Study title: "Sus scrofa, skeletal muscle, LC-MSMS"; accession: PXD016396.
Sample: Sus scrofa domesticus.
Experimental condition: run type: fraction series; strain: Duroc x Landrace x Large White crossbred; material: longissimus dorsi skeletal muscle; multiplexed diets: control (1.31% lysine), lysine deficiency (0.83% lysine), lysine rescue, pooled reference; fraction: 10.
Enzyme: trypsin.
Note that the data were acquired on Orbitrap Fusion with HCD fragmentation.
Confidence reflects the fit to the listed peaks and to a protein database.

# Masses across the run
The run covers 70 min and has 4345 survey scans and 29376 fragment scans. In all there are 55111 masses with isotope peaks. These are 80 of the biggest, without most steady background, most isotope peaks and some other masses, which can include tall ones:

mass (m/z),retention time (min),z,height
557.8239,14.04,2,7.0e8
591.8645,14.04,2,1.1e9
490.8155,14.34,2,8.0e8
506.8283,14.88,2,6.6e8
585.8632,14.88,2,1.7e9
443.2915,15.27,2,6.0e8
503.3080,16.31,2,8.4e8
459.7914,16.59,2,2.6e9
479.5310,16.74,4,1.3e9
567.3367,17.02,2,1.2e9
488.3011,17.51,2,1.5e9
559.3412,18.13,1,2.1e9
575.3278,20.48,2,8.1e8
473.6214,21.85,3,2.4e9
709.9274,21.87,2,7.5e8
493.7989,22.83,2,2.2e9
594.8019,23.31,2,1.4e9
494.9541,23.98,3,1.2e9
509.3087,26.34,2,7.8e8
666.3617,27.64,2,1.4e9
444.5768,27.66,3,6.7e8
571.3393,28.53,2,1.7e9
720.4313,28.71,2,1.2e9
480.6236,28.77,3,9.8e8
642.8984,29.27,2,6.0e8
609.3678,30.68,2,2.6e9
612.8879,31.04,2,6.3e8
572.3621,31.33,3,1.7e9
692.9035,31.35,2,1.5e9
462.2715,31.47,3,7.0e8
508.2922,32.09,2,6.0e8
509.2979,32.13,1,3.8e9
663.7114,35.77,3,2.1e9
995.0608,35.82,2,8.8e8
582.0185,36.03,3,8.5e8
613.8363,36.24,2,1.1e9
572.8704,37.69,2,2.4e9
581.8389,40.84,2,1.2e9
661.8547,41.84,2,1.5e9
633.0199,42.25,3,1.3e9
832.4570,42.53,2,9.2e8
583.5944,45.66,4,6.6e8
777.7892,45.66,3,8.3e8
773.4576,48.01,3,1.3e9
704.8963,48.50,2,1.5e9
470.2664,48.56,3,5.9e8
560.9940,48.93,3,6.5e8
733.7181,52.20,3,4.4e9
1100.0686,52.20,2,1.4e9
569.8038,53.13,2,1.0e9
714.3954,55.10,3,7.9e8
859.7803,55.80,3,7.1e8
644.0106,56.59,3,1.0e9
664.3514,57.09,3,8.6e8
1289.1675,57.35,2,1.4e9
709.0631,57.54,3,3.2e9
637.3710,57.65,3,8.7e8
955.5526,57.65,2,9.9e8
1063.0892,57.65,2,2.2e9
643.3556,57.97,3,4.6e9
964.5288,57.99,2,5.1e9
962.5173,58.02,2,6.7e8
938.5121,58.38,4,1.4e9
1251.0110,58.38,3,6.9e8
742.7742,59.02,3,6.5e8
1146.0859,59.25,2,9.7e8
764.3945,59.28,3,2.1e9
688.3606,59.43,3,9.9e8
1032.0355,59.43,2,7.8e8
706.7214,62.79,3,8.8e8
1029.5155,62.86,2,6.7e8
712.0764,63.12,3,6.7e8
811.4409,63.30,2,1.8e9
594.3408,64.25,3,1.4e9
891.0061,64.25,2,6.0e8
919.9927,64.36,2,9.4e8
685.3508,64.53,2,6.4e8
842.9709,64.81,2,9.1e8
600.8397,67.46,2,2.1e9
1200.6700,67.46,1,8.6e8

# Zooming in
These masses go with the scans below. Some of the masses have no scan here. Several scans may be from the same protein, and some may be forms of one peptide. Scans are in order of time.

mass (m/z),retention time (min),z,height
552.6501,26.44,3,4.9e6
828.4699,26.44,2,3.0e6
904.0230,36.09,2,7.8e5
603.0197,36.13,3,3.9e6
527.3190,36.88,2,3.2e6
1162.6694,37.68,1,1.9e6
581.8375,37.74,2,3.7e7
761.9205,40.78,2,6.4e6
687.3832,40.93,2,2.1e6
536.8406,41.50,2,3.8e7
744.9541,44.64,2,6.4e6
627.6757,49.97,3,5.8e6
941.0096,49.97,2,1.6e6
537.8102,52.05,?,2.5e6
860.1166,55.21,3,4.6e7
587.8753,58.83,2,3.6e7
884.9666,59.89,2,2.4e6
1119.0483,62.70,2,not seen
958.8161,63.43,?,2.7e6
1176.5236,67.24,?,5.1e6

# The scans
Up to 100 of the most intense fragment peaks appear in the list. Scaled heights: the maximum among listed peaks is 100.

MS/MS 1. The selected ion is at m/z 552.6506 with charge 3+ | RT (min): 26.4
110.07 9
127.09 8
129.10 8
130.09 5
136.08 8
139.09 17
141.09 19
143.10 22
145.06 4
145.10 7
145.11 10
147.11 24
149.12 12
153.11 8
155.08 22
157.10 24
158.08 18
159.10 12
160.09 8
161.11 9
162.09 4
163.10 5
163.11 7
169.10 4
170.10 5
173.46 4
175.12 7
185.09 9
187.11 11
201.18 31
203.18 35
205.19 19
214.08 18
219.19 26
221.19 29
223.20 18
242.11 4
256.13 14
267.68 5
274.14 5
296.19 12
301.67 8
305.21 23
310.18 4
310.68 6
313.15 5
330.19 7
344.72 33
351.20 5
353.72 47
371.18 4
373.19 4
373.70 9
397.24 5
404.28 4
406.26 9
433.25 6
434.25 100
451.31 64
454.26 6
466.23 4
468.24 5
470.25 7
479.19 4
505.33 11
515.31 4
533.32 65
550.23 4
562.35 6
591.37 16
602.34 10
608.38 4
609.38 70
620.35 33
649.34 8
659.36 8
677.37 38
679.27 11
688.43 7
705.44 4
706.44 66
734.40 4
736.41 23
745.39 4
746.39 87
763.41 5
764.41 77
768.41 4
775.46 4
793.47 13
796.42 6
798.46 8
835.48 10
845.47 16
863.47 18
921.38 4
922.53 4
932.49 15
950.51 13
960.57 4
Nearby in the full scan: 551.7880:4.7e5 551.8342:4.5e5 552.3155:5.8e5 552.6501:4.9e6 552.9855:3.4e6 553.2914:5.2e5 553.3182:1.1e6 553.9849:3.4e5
Matched peaks: 127.09 internal PG-CO; 145.06 internal SG; 155.08 internal PG; 169.10 internal VS-H2O; 187.11 internal VS; 242.11 internal SPG; 256.13 internal PGT; 267.68 y2-H2O^2; 274.14 internal SVS; 296.19 y3-H2O^2; 344.72 y4-H2O^2; 353.72 y4^2; 397.24 y5^2; 406.26 a1; 434.25 b1; 451.31 y1; 505.33 a2; 515.31 b2-H2O; 533.32 b2; 591.37 y3-H2O; 602.34 b3-H2O; 609.38 y3; 620.35 b3; 659.36 b4-H2O; 677.37 b4; 688.43 y4-H2O; 706.44 y4; 736.41 a5; 746.39 b5-H2O; 764.41 b5; 775.46 y5-H2O; 793.47 y5; 835.48 a6; 845.47 b6-H2O; 863.47 b6; 932.49 b7-H2O; 950.51 b7
Best hit: (itraq8)-EVSGSVSPGTK(itraq8) (prob. 99%)

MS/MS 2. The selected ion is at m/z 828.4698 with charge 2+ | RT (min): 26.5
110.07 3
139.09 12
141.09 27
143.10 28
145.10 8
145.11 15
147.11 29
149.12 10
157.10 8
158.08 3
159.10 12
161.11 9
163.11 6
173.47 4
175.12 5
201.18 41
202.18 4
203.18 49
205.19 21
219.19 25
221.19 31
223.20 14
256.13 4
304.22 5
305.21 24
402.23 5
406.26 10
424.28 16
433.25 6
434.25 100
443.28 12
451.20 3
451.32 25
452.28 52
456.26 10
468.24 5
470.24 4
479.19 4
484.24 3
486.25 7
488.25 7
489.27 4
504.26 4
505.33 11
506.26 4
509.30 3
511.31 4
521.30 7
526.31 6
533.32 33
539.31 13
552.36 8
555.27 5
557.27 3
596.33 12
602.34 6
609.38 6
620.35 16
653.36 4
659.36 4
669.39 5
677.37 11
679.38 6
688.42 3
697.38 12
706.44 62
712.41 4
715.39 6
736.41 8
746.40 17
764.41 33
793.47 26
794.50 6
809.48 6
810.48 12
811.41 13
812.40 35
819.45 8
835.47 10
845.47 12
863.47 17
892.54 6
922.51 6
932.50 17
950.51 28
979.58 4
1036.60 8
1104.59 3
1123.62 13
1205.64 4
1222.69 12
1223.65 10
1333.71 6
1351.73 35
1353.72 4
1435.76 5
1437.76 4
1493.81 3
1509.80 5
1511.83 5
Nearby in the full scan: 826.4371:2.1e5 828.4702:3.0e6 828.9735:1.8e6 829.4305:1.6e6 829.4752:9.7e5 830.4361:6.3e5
Same neutral mass as scan 1, at another charge and at about the same time. Recurring here: scan 1's b4, b5, b6, b7, y1, y3, y4 and y5.
Matched peaks: 256.13 internal PGT; 406.26 a1; 434.25 b1; 451.32 y1; 505.33 a2; 533.32 b2; 552.36 y2; 602.34 b3-H2O; 609.38 y3; 620.35 b3; 659.36 b4-H2O; 677.37 b4; 688.42 y4-H2O; 706.44 y4; 736.41 a5; 746.40 b5-H2O; 764.41 b5; 793.47 y5; 835.47 a6; 845.47 b6-H2O; 863.47 b6; 892.54 y6; 922.51 a7; 932.50 b7-H2O; 950.51 b7; 979.58 y7; 1036.60 y8; 1104.59 b9; 1123.62 y9; 1205.64 b10; 1222.69 y10
Best hit: (itraq8)-EVSGSVSPGTK(itraq8) (prob. 99%)

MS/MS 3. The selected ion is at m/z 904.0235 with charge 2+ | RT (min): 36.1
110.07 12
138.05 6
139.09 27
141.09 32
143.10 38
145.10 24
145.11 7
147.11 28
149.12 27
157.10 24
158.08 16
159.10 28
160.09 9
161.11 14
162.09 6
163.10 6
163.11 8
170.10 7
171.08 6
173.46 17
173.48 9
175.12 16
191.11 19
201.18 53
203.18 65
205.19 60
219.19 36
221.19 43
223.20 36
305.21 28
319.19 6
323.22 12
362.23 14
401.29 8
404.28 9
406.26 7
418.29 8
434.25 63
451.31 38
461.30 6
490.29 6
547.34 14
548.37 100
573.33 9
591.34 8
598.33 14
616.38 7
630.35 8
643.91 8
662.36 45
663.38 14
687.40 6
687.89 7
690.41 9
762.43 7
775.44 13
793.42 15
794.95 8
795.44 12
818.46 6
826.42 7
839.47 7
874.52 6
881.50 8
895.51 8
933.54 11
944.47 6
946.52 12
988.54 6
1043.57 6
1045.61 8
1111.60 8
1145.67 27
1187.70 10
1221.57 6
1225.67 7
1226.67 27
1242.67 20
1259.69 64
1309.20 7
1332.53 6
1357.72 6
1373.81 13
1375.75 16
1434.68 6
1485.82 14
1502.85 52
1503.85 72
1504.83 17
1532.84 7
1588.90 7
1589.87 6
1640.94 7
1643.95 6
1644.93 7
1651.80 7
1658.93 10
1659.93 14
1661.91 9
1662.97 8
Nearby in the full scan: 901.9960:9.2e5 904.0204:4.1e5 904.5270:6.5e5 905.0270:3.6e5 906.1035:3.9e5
Matched peaks: 305.21 tag ion; 406.26 a1; 434.25 b1; 451.31 y1; 547.34 b2; 548.37 y2; 630.35 b8^2; 662.36 b3; 687.40 y9^2; 775.44 b4; 874.52 b5; 895.51 prec-NH3^2; 933.54 y5; 988.54 b6; 1145.67 y7; 1242.67 b8-NH3; 1259.69 b8; 1373.81 y9
Best hit: (itraq8)-EIDLVNRDPK(itraq8) (prob. 99%)

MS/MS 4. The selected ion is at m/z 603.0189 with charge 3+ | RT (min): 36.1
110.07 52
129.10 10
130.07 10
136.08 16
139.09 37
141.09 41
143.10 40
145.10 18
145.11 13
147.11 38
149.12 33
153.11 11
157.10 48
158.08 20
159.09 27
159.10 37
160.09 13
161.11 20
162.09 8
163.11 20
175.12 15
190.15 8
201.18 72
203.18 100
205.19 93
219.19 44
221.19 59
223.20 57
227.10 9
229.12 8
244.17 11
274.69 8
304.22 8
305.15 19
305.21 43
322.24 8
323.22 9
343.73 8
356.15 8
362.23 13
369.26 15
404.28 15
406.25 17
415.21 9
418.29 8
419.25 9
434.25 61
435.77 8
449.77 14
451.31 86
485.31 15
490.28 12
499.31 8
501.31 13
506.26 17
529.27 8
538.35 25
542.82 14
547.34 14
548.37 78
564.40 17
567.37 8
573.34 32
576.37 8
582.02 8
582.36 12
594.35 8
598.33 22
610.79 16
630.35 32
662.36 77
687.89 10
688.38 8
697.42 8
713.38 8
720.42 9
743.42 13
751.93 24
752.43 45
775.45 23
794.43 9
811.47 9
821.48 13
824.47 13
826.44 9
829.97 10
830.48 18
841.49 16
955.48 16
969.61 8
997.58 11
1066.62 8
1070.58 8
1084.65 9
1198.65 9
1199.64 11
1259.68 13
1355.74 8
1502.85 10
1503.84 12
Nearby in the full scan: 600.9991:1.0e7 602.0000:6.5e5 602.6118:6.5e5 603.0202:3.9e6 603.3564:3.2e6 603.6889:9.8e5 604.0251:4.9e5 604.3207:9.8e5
Same neutral mass as scan 3, at another charge and at about the same time. Recurring here: that scan's b1, b2, b3, b4, b8, b8^2, y1 and y2.
Matched peaks: 274.69 y2^2; 406.25 a1; 434.25 b1; 451.31 y1; 547.34 b2; 548.37 y2; 573.34 y7^2; 630.35 b8^2; 662.36 b3; 775.45 b4; 1259.68 b8
Best hit: (itraq8)-EIDLVNRDPK(itraq8) (prob. 99%)

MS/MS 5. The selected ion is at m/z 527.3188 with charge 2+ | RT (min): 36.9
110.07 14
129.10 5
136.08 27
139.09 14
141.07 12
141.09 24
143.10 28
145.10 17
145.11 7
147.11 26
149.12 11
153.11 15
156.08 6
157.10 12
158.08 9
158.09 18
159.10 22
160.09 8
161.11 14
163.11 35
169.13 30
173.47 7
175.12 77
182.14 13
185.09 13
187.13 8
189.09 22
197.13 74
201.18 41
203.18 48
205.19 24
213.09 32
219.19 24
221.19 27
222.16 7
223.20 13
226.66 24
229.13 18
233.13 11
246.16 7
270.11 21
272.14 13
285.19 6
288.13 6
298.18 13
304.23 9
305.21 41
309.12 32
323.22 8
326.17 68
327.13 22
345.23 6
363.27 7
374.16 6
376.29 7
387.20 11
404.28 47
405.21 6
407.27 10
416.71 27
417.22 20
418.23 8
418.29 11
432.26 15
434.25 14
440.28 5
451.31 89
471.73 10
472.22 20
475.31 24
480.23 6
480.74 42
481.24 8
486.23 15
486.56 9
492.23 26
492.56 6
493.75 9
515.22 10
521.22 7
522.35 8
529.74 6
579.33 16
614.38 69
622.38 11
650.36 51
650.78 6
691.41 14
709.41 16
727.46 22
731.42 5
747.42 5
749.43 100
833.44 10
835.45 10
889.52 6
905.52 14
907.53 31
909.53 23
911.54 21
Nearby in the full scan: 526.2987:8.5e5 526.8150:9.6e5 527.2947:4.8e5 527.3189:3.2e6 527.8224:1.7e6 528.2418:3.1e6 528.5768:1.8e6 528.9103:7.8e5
Matched peaks: 158.09 y1-NH3; 175.12 y1; 229.13 y2-NH3; 246.16 y2; 345.23 y3; 376.29 a1; 404.28 b1; 432.26 y4; 475.31 b2; 579.33 y5; 622.38 b3; 650.36 y6; 691.41 b4-H2O; 709.41 b4
Best hit: (itraq8)-VAFSVAR (prob. 98%)

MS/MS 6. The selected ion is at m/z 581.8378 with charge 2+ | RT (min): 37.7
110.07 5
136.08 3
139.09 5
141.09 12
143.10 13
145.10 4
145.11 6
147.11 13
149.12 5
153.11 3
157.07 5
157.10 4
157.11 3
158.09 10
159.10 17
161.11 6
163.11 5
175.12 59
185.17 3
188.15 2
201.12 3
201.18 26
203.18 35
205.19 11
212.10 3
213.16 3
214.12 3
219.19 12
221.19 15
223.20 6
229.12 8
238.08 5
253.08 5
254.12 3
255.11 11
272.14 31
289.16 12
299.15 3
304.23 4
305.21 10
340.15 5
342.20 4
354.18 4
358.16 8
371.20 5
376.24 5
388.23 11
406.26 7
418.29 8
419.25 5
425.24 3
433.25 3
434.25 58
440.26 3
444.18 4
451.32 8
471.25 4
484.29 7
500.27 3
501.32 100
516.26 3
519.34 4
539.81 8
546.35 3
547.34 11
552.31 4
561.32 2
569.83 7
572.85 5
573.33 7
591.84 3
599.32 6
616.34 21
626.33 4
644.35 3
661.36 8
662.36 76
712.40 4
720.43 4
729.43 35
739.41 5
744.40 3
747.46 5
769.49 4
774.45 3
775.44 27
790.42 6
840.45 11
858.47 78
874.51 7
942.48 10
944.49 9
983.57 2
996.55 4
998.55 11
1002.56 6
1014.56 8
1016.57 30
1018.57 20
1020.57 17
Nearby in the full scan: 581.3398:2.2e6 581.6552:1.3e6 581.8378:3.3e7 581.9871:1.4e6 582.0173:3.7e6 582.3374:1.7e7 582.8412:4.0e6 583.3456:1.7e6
Relative to scan 3, this peptide measures about 644.37 Da lighter. Recurring here: scan 3's b1, b2, b3, b4 and b5. Shifted by that mass: that scan's y5 to 289.16 (y2 here), y9 to 729.43 (y6 here).
Matched peaks: 157.11 y1-H2O; 158.09 y1-NH3; 175.12 y1; 185.17 internal LV-CO; 201.12 internal ID-CO; 213.16 internal LV; 214.12 internal VN; 229.12 internal ID; 272.14 y2-NH3; 289.16 y2; 342.20 internal IDL; 371.20 y3-NH3; 388.23 y3; 406.26 a1; 434.25 b1; 484.29 y4-NH3; 501.32 y4; 519.34 a2; 547.34 b2; 573.33 prec-NH3^2; 599.32 y5-NH3; 616.34 y5; 644.35 b3-H2O; 662.36 b3; 712.40 y6-NH3; 729.43 y6; 747.46 a4; 775.44 b4; 874.51 b5
Best hit: (itraq8)-EIDLVNR (prob. 99%)

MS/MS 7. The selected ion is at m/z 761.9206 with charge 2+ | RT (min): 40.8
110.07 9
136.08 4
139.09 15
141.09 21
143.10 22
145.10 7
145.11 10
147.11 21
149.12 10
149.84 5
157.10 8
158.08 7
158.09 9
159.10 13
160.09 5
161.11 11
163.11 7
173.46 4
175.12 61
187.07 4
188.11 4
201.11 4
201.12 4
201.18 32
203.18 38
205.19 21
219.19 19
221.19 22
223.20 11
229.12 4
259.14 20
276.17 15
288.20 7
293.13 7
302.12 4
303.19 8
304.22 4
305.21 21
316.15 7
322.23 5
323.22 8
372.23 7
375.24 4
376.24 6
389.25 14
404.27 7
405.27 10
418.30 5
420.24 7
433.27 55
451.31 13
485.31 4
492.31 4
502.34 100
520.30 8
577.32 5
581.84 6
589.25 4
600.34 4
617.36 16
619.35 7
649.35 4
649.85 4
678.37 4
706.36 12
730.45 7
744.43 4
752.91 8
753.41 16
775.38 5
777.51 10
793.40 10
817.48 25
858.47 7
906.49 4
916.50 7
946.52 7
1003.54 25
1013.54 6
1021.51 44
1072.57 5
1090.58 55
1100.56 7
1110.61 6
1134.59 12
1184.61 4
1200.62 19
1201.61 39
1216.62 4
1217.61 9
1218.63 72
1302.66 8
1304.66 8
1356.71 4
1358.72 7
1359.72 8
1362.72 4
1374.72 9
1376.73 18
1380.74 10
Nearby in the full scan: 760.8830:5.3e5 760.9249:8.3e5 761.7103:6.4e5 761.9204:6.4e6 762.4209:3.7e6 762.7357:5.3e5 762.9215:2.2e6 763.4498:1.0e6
Matched peaks: 158.09 y1-NH3; 175.12 y1; 187.07 internal GE; 201.12 internal SI; 229.12 internal ID; 259.14 y2-NH3; 276.17 y2; 316.15 internal SID; 372.23 y3-NH3; 389.25 y3; 405.27 a1; 433.27 b1; 485.31 y4-NH3; 492.31 a2; 502.34 y4; 520.30 b2; 577.32 b3; 600.34 y5-NH3; 617.36 y5; 678.37 a4; 706.36 b4; 730.45 y6; 752.91 prec-H2O^2; 753.41 prec-NH3^2; 775.38 b5-H2O; 793.40 b5; 817.48 y7; 906.49 b6; 946.52 y8; 1003.54 y9; 1021.51 b7; 1072.57 y10-H2O; 1090.58 y10; 1134.59 b8
Best hit: (itraq8)-QSGESIDIITR (prob. 99%)

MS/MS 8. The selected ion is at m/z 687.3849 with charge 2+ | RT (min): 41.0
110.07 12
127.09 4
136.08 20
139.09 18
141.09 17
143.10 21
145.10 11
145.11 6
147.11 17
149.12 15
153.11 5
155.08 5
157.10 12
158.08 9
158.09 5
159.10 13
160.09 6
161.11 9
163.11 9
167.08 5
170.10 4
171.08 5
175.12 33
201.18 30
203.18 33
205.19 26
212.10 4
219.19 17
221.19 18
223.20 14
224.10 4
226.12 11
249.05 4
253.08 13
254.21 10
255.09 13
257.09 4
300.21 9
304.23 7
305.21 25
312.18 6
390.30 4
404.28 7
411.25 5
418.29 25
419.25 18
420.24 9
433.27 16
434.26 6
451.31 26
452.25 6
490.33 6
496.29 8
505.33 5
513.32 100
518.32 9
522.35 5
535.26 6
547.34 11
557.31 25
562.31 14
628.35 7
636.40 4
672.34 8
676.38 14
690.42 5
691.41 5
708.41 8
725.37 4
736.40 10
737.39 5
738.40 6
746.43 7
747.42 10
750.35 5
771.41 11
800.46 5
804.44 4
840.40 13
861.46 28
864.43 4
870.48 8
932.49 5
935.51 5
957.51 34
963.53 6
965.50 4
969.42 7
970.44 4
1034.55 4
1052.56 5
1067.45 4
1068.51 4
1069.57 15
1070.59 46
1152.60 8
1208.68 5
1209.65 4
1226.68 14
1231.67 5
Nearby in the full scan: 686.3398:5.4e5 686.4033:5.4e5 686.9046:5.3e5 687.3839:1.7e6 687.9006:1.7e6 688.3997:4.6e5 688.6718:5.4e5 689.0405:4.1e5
Matched peaks: 158.09 y1-NH3; 175.12 y1; 419.25 b1; 490.33 a2; 496.29 y4-NH3; 513.32 y4; 518.32 b2; 628.35 y5; 746.43 b4; 861.46 b5
Best hit: (itraq8)-NVLDDPQLR (prob. 98%)

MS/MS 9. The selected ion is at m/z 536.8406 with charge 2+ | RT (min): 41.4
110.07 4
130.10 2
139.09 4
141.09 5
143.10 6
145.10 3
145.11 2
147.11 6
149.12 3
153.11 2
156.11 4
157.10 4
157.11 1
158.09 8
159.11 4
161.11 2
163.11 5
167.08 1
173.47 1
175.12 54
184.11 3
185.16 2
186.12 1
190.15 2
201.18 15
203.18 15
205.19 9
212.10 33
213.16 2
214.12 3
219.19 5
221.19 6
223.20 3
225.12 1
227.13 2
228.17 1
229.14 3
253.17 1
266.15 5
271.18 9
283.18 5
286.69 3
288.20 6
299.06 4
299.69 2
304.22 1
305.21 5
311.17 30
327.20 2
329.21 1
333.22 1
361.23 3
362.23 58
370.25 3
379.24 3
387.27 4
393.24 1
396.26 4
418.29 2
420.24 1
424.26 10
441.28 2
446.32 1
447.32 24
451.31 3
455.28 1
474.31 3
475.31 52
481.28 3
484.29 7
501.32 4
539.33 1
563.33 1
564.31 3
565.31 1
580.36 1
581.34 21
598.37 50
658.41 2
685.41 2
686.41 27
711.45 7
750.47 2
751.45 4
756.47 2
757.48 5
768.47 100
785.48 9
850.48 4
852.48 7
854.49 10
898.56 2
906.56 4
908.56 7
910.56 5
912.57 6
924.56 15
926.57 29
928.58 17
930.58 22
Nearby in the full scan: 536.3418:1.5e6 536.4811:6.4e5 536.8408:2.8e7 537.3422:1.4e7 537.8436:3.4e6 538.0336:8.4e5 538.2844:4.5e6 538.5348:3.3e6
Matched peaks: 157.11 y1-H2O; 158.09 y1-NH3; 175.12 y1; 184.11 internal PN-CO; 185.16 internal VL-CO; 186.12 internal NV-CO; 212.10 internal PN; 213.16 internal VL; 214.12 internal NV; 271.18 y2-NH3; 288.20 y2; 299.69 y5^2; 311.17 internal PNV; 327.20 internal NVL; 362.23 b1; 370.25 y3-NH3; 387.27 y3; 424.26 internal IPNV; 447.32 a2; 475.31 b2; 484.29 y4-NH3; 501.32 y4; 581.34 y5-NH3; 598.37 y5; 658.41 a4; 686.41 b4; 711.45 y6; 757.48 a5; 785.48 b5; 898.56 b6
Best hit: (itraq8)-GIPNVLR (prob. 90%) or (itraq8)-GLPNVLR (prob. 5%)
I/L variants: identical fragment masses.

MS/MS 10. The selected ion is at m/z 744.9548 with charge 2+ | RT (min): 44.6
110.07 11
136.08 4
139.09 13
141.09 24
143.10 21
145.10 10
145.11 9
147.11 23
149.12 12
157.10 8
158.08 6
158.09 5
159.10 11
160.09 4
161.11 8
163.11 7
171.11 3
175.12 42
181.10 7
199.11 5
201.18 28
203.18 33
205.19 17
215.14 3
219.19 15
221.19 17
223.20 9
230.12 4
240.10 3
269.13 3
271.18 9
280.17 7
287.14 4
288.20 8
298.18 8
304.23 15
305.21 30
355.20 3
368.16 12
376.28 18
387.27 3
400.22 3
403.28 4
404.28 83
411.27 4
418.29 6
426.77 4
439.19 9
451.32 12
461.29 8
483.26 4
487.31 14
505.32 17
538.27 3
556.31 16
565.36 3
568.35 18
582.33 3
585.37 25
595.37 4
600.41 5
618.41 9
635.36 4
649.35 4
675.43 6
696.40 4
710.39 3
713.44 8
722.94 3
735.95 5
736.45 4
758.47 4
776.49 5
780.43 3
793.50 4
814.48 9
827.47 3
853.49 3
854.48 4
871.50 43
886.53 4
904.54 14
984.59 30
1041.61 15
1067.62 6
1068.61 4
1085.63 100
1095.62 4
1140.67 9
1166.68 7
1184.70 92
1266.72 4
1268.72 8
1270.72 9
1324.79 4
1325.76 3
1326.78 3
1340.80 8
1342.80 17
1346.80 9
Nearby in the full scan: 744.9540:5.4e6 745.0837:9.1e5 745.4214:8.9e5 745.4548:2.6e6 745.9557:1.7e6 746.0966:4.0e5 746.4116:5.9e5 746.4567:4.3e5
Matched peaks: 158.09 y1-NH3; 171.11 internal LG; 175.12 y1; 181.10 internal PT-H2O; 199.11 internal PT; 215.14 internal TL; 230.12 internal TQ; 269.13 internal GTQ-H2O; 271.18 y2-NH3; 280.17 internal PTV-H2O; 287.14 internal GTQ; 288.20 y2; 298.18 internal PTV; 376.28 a1; 387.27 y3; 400.22 internal LGTQ; 404.28 b1; 487.31 b2-H2O; 505.32 b2; 568.35 y5-NH3; 585.37 y5; 600.41 b3-H2O; 618.41 b3; 675.43 b4; 696.40 y6-NH3; 713.44 y6; 735.95 prec-H2O^2; 736.45 prec-NH3^2; 758.47 b5-H2O; 776.49 b5; 814.48 y7; 853.49 y8-H2O; 854.48 y8-NH3; 871.50 y8; 886.53 b6-H2O; 904.54 b6; 984.59 y9; 1067.62 y10-H2O; 1068.61 y10-NH3; 1085.63 y10; 1184.70 b9-NH3
Best hit: (itraq8)-VTLGTQPTVLR (prob. 99%)

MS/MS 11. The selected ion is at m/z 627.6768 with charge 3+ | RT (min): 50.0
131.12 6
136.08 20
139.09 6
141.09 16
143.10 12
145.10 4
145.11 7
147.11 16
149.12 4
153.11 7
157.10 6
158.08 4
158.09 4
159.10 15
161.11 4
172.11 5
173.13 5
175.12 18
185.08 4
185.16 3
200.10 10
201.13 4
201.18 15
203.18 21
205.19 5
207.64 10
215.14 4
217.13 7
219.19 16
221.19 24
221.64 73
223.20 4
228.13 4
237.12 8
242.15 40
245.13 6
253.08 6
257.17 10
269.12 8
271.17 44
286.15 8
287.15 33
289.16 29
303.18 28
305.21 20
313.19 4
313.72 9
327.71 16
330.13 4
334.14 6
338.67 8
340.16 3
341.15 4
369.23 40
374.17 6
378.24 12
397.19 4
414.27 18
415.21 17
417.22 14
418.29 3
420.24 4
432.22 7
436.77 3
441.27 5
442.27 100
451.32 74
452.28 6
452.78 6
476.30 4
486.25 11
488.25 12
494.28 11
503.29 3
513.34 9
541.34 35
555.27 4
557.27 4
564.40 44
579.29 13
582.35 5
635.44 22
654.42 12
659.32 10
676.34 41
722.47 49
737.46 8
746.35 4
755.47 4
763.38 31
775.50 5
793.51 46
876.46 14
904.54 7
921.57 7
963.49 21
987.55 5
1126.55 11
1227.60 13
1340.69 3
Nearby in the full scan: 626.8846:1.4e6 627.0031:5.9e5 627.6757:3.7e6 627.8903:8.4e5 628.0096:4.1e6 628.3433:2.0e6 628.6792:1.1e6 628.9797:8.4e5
Matched peaks: 136.08 imm. Y; 158.09 y1-NH3; 173.13 internal SL-CO; 175.12 y1; 201.13 internal SL; 215.14 internal IT; 217.13 internal PF-CO; 221.64 b1^2; 245.13 internal PF; 271.17 b2^2; 286.15 y2-NH3; 303.18 y2; 327.71 b3^2; 338.67 y5^2; 369.23 b4-H2O^2; 374.17 internal PFE; 378.24 b4^2; 432.22 y3; 442.27 b1; 494.28 b6-H2O^2; 503.29 b6^2; 513.34 a2; 541.34 b2; 555.27 y9-NH3^2; 579.29 y4; 654.42 b3; 659.32 y5-NH3; 676.34 y5; 737.46 b4-H2O; 746.35 y6-NH3; 755.47 b4; 763.38 y6; 876.46 y7; 963.49 y8; 987.55 b6-H2O; 1126.55 y9; 1227.60 y10; 1340.69 y11
Best hit: (itraq8)-HVITYSLSPFEQR (prob. 99%)

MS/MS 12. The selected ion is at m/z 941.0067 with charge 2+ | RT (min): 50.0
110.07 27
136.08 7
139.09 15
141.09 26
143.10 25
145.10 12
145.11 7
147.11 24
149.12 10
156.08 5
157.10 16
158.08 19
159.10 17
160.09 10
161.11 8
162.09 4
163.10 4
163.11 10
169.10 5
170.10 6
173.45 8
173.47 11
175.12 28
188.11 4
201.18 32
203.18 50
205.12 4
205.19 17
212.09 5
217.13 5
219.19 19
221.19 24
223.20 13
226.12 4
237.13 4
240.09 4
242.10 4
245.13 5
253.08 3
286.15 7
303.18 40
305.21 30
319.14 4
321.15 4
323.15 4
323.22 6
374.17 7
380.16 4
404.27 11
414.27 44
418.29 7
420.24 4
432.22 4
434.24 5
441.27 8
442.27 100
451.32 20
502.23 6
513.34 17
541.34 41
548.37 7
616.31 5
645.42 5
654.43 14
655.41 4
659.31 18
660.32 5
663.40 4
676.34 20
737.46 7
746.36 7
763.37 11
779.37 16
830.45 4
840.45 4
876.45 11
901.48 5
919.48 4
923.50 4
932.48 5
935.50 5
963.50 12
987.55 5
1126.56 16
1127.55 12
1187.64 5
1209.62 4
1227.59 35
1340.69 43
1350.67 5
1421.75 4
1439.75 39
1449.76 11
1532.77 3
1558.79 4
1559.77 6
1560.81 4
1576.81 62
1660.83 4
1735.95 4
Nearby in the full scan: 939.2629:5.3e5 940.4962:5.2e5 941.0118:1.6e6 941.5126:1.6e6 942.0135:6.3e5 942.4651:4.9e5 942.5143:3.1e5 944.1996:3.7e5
Same neutral mass as scan 11, in a different charge state and at about the same time. Recurring here: that scan's y3, y5, y6, y7, y8, y9, y10 and y11.
Matched peaks: 110.07 imm. H; 136.08 imm. Y; 175.12 y1; 217.13 internal PF-CO; 245.13 internal PF; 286.15 y2-NH3; 303.18 y2; 374.17 internal PFE; 414.27 a1; 432.22 y3; 442.27 b1; 502.23 internal PFEQ; 513.34 a2; 541.34 b2; 654.43 b3; 659.31 y5-NH3; 676.34 y5; 737.46 b4-H2O; 746.36 y6-NH3; 763.37 y6; 876.45 y7; 932.48 prec-NH3^2; 963.50 y8; 987.55 b6-H2O; 1126.56 y9; 1227.59 y10; 1340.69 y11; 1421.75 y12-H2O; 1439.75 y12; 1560.81 b11-H2O
Best hit: (itraq8)-HVITYSLSPFEQR (prob. 99%)

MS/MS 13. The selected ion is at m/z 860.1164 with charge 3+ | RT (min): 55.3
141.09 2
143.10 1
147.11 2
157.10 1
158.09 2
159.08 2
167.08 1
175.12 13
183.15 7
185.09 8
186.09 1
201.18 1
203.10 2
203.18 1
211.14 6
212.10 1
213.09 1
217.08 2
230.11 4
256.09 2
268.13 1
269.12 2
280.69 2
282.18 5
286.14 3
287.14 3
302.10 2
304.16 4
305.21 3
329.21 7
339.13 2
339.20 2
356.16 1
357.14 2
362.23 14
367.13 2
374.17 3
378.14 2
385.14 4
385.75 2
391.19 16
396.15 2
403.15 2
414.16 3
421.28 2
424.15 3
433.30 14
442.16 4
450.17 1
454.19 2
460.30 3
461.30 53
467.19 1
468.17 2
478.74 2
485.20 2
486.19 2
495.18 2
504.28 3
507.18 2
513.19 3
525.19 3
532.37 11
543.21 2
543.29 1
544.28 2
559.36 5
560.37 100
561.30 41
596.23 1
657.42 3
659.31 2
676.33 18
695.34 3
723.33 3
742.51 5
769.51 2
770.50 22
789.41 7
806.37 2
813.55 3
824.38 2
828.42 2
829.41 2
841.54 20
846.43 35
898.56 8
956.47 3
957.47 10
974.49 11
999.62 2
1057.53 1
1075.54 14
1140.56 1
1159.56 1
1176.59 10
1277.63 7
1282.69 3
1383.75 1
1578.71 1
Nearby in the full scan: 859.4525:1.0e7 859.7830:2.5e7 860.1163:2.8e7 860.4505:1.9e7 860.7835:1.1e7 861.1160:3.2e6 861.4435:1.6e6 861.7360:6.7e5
Matched peaks: none made
Best hit: none found

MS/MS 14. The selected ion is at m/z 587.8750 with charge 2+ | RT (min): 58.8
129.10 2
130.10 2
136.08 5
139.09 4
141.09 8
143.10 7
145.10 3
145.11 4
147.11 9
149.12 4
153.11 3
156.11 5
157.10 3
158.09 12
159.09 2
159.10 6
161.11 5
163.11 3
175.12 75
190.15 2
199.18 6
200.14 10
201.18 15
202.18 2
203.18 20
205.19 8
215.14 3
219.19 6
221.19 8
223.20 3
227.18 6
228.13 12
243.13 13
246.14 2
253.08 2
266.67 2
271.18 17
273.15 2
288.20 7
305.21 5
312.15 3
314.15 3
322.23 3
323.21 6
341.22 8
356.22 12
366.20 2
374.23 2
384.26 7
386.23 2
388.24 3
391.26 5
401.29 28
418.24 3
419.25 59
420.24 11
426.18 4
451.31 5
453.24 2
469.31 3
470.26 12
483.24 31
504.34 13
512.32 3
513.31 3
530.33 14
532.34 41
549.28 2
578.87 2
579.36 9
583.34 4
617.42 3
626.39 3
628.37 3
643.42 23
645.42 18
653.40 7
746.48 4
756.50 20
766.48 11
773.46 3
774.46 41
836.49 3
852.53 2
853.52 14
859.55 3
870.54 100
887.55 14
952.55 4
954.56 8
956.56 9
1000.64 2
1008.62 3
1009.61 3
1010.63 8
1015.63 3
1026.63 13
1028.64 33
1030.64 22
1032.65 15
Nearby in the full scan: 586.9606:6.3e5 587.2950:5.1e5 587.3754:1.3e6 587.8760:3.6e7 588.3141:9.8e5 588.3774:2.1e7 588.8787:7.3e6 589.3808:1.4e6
Matched peaks: 158.09 y1-NH3; 175.12 y1; 199.18 internal II-CO; 215.14 internal IE-CO; 227.18 internal II; 243.13 internal IE; 271.18 y2-NH3; 288.20 y2; 356.22 internal IIE; 384.26 y3-NH3; 391.26 a1; 401.29 y3; 419.25 b1; 469.31 internal IIEL; 504.34 a2; 512.32 y4-H2O; 513.31 y4-NH3; 530.33 y4; 532.34 b2; 578.87 prec-H2O^2; 579.36 prec-NH3^2; 617.42 a3; 626.39 y5-NH3; 643.42 y5; 645.42 b3; 746.48 a4; 756.50 y6; 774.46 b4; 859.55 a5; 887.55 b5; 1000.64 b6
Best hit: (itraq8)-NIIELLR (prob. 85%) or (itraq8)-NLLELLR (prob. 5%) or (itraq8)-NLLELIR (prob. 5%)
I/L variants: identical fragment masses.

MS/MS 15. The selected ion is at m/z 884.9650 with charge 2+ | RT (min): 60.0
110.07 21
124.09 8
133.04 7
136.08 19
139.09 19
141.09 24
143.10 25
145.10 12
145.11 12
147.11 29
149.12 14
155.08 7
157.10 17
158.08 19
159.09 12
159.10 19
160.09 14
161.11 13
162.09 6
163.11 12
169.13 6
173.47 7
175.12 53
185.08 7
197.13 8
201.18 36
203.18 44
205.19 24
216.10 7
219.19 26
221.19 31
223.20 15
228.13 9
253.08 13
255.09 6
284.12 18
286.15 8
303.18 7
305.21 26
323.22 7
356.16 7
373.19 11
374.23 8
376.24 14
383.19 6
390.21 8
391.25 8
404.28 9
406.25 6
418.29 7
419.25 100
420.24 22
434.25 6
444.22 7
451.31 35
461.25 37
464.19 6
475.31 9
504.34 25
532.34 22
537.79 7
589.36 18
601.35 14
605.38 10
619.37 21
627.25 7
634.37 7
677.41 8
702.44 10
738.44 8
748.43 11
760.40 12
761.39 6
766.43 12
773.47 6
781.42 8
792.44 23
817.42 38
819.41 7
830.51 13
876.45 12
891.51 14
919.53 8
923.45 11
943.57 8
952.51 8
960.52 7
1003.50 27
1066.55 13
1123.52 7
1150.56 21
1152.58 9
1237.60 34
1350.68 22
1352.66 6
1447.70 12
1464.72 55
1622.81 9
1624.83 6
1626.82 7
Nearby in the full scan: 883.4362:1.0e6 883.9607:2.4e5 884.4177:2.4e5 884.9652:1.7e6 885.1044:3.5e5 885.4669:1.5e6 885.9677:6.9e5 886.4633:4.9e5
Matched peaks: 159.09 imm. W; 175.12 y1; 228.13 internal GGL; 286.15 y2-NH3; 303.18 y2; 373.19 y3-NH3; 390.21 y3; 391.25 a1; 419.25 b1; 444.22 y4-NH3; 461.25 y4; 504.34 a2; 532.34 b2; 601.35 b3-H2O; 619.37 b3; 738.44 a4; 748.43 b4-H2O; 760.40 y7; 766.43 b4; 817.42 y8; 876.45 prec-NH3^2; 952.51 b5; 1003.50 y9; 1066.55 b7; 1150.56 y10; 1237.60 y11; 1350.68 y12
Best hit: (itraq8)-NLSFWGGLEASQR (prob. 99%)

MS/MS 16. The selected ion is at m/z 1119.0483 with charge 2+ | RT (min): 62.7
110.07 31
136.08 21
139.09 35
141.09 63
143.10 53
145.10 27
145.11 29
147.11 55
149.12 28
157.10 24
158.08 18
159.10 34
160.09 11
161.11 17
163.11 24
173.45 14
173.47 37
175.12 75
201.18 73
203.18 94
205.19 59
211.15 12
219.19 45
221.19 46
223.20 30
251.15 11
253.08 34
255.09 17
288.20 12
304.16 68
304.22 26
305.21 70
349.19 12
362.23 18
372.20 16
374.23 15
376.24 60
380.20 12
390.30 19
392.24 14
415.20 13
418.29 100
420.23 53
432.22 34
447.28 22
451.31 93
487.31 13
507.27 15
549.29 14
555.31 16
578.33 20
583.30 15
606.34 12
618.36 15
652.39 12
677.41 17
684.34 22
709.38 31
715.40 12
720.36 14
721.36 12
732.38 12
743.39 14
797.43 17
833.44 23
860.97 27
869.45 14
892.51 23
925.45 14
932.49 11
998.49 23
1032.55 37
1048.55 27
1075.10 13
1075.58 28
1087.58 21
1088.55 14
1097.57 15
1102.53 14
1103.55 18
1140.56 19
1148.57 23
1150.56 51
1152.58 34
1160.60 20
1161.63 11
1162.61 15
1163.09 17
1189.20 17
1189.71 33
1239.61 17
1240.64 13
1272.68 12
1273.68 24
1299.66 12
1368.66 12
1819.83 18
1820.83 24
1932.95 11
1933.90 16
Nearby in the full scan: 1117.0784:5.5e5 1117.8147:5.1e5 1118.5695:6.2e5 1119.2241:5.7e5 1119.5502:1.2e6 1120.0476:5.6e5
Matched peaks: 136.08 imm. Y; 175.12 y1; 349.19 y3; 390.30 a1; 418.29 b1; 578.33 b2; 618.36 y6; 869.45 b4; 925.45 y8; 998.49 b5; 1097.57 b6; 1140.56 y10; 1239.61 y11; 1368.66 y12; 1819.83 y15; 1820.83 y15 iso1
Best hit: (itraq8)-IC(cam)YQEVSQC(cam)FGVLSSR (prob. 90%)

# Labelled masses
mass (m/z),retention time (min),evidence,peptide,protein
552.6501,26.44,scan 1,(itraq8)-EVSGSVSPGTK(itraq8),Fibrinogen alpha chain (A0A8D1JIP8)
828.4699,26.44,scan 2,(itraq8)-EVSGSVSPGTK(itraq8),Fibrinogen alpha chain (A0A8D1JIP8)
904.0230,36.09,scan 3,(itraq8)-EIDLVNRDPK(itraq8),CAV1 (or a close relative)
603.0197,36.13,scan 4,(itraq8)-EIDLVNRDPK(itraq8),CAV1 (or a close relative)
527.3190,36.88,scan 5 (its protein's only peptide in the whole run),(itraq8)-VAFSVAR,RPL3 (rests on one peptide)
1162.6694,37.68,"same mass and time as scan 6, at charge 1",(itraq8)-EIDLVNR,CAV1 (or a close relative)
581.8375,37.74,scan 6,(itraq8)-EIDLVNR,CAV1 (or a close relative)
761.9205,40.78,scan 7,(itraq8)-QSGESIDIITR,DNA damage-binding protein 1 (A0A8D0TXF6)
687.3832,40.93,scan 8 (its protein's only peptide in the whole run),(itraq8)-NVLDDPQLR,GLRX5 (rests on one peptide)
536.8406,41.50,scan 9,(itraq8)-GIPNVLR,UQCRQ
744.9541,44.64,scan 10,(itraq8)-VTLGTQPTVLR,DNA damage-binding protein 1 (A0A8D0TXF6)
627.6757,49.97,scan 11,(itraq8)-HVITYSLSPFEQR,UQCRQ
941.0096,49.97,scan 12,(itraq8)-HVITYSLSPFEQR,UQCRQ
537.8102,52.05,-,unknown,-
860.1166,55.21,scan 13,unknown,-
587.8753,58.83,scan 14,(itraq8)-NIIELLR,Fibrinogen alpha chain (A0A8D1JIP8)
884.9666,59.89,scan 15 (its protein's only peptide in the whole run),(itraq8)-NLSFWGGLEASQR,Voltage-dependent L-type calcium channel subunit beta-1 (A0A8D0XHQ7) (rests on one peptide)
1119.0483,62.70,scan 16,(itraq8)-IC(cam)YQEVSQC(cam)FGVLSSR,DNA damage-binding protein 1 (A0A8D0TXF6)
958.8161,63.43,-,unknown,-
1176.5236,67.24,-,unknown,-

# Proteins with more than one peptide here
- Scans 1, 2 and 14: 2 peptides of Fibrinogen alpha chain (A0A8D1JIP8). These scans cover residues 109-115 and 480-490 of its 923 residues.
- Scans 3, 4 and 6: 2 peptides of Caveolin-1 (CAV1, Q6RVA9). These scans cover residues 48-57 of its 178 residues. Each could also come from a close relative.
- Scans 7, 10 and 16: 3 peptides of DNA damage-binding protein 1 (A0A8D0TXF6). These scans cover residues 246-256, 782-792 and 877-892 of its 1293 residues.
- Scans 9, 11 and 12: 2 peptides of Cytochrome b-c1 complex subunit 8 (UQCRQ, A0A8D0SHY6). These scans cover residues 13-25 and 34-40 of its 82 residues.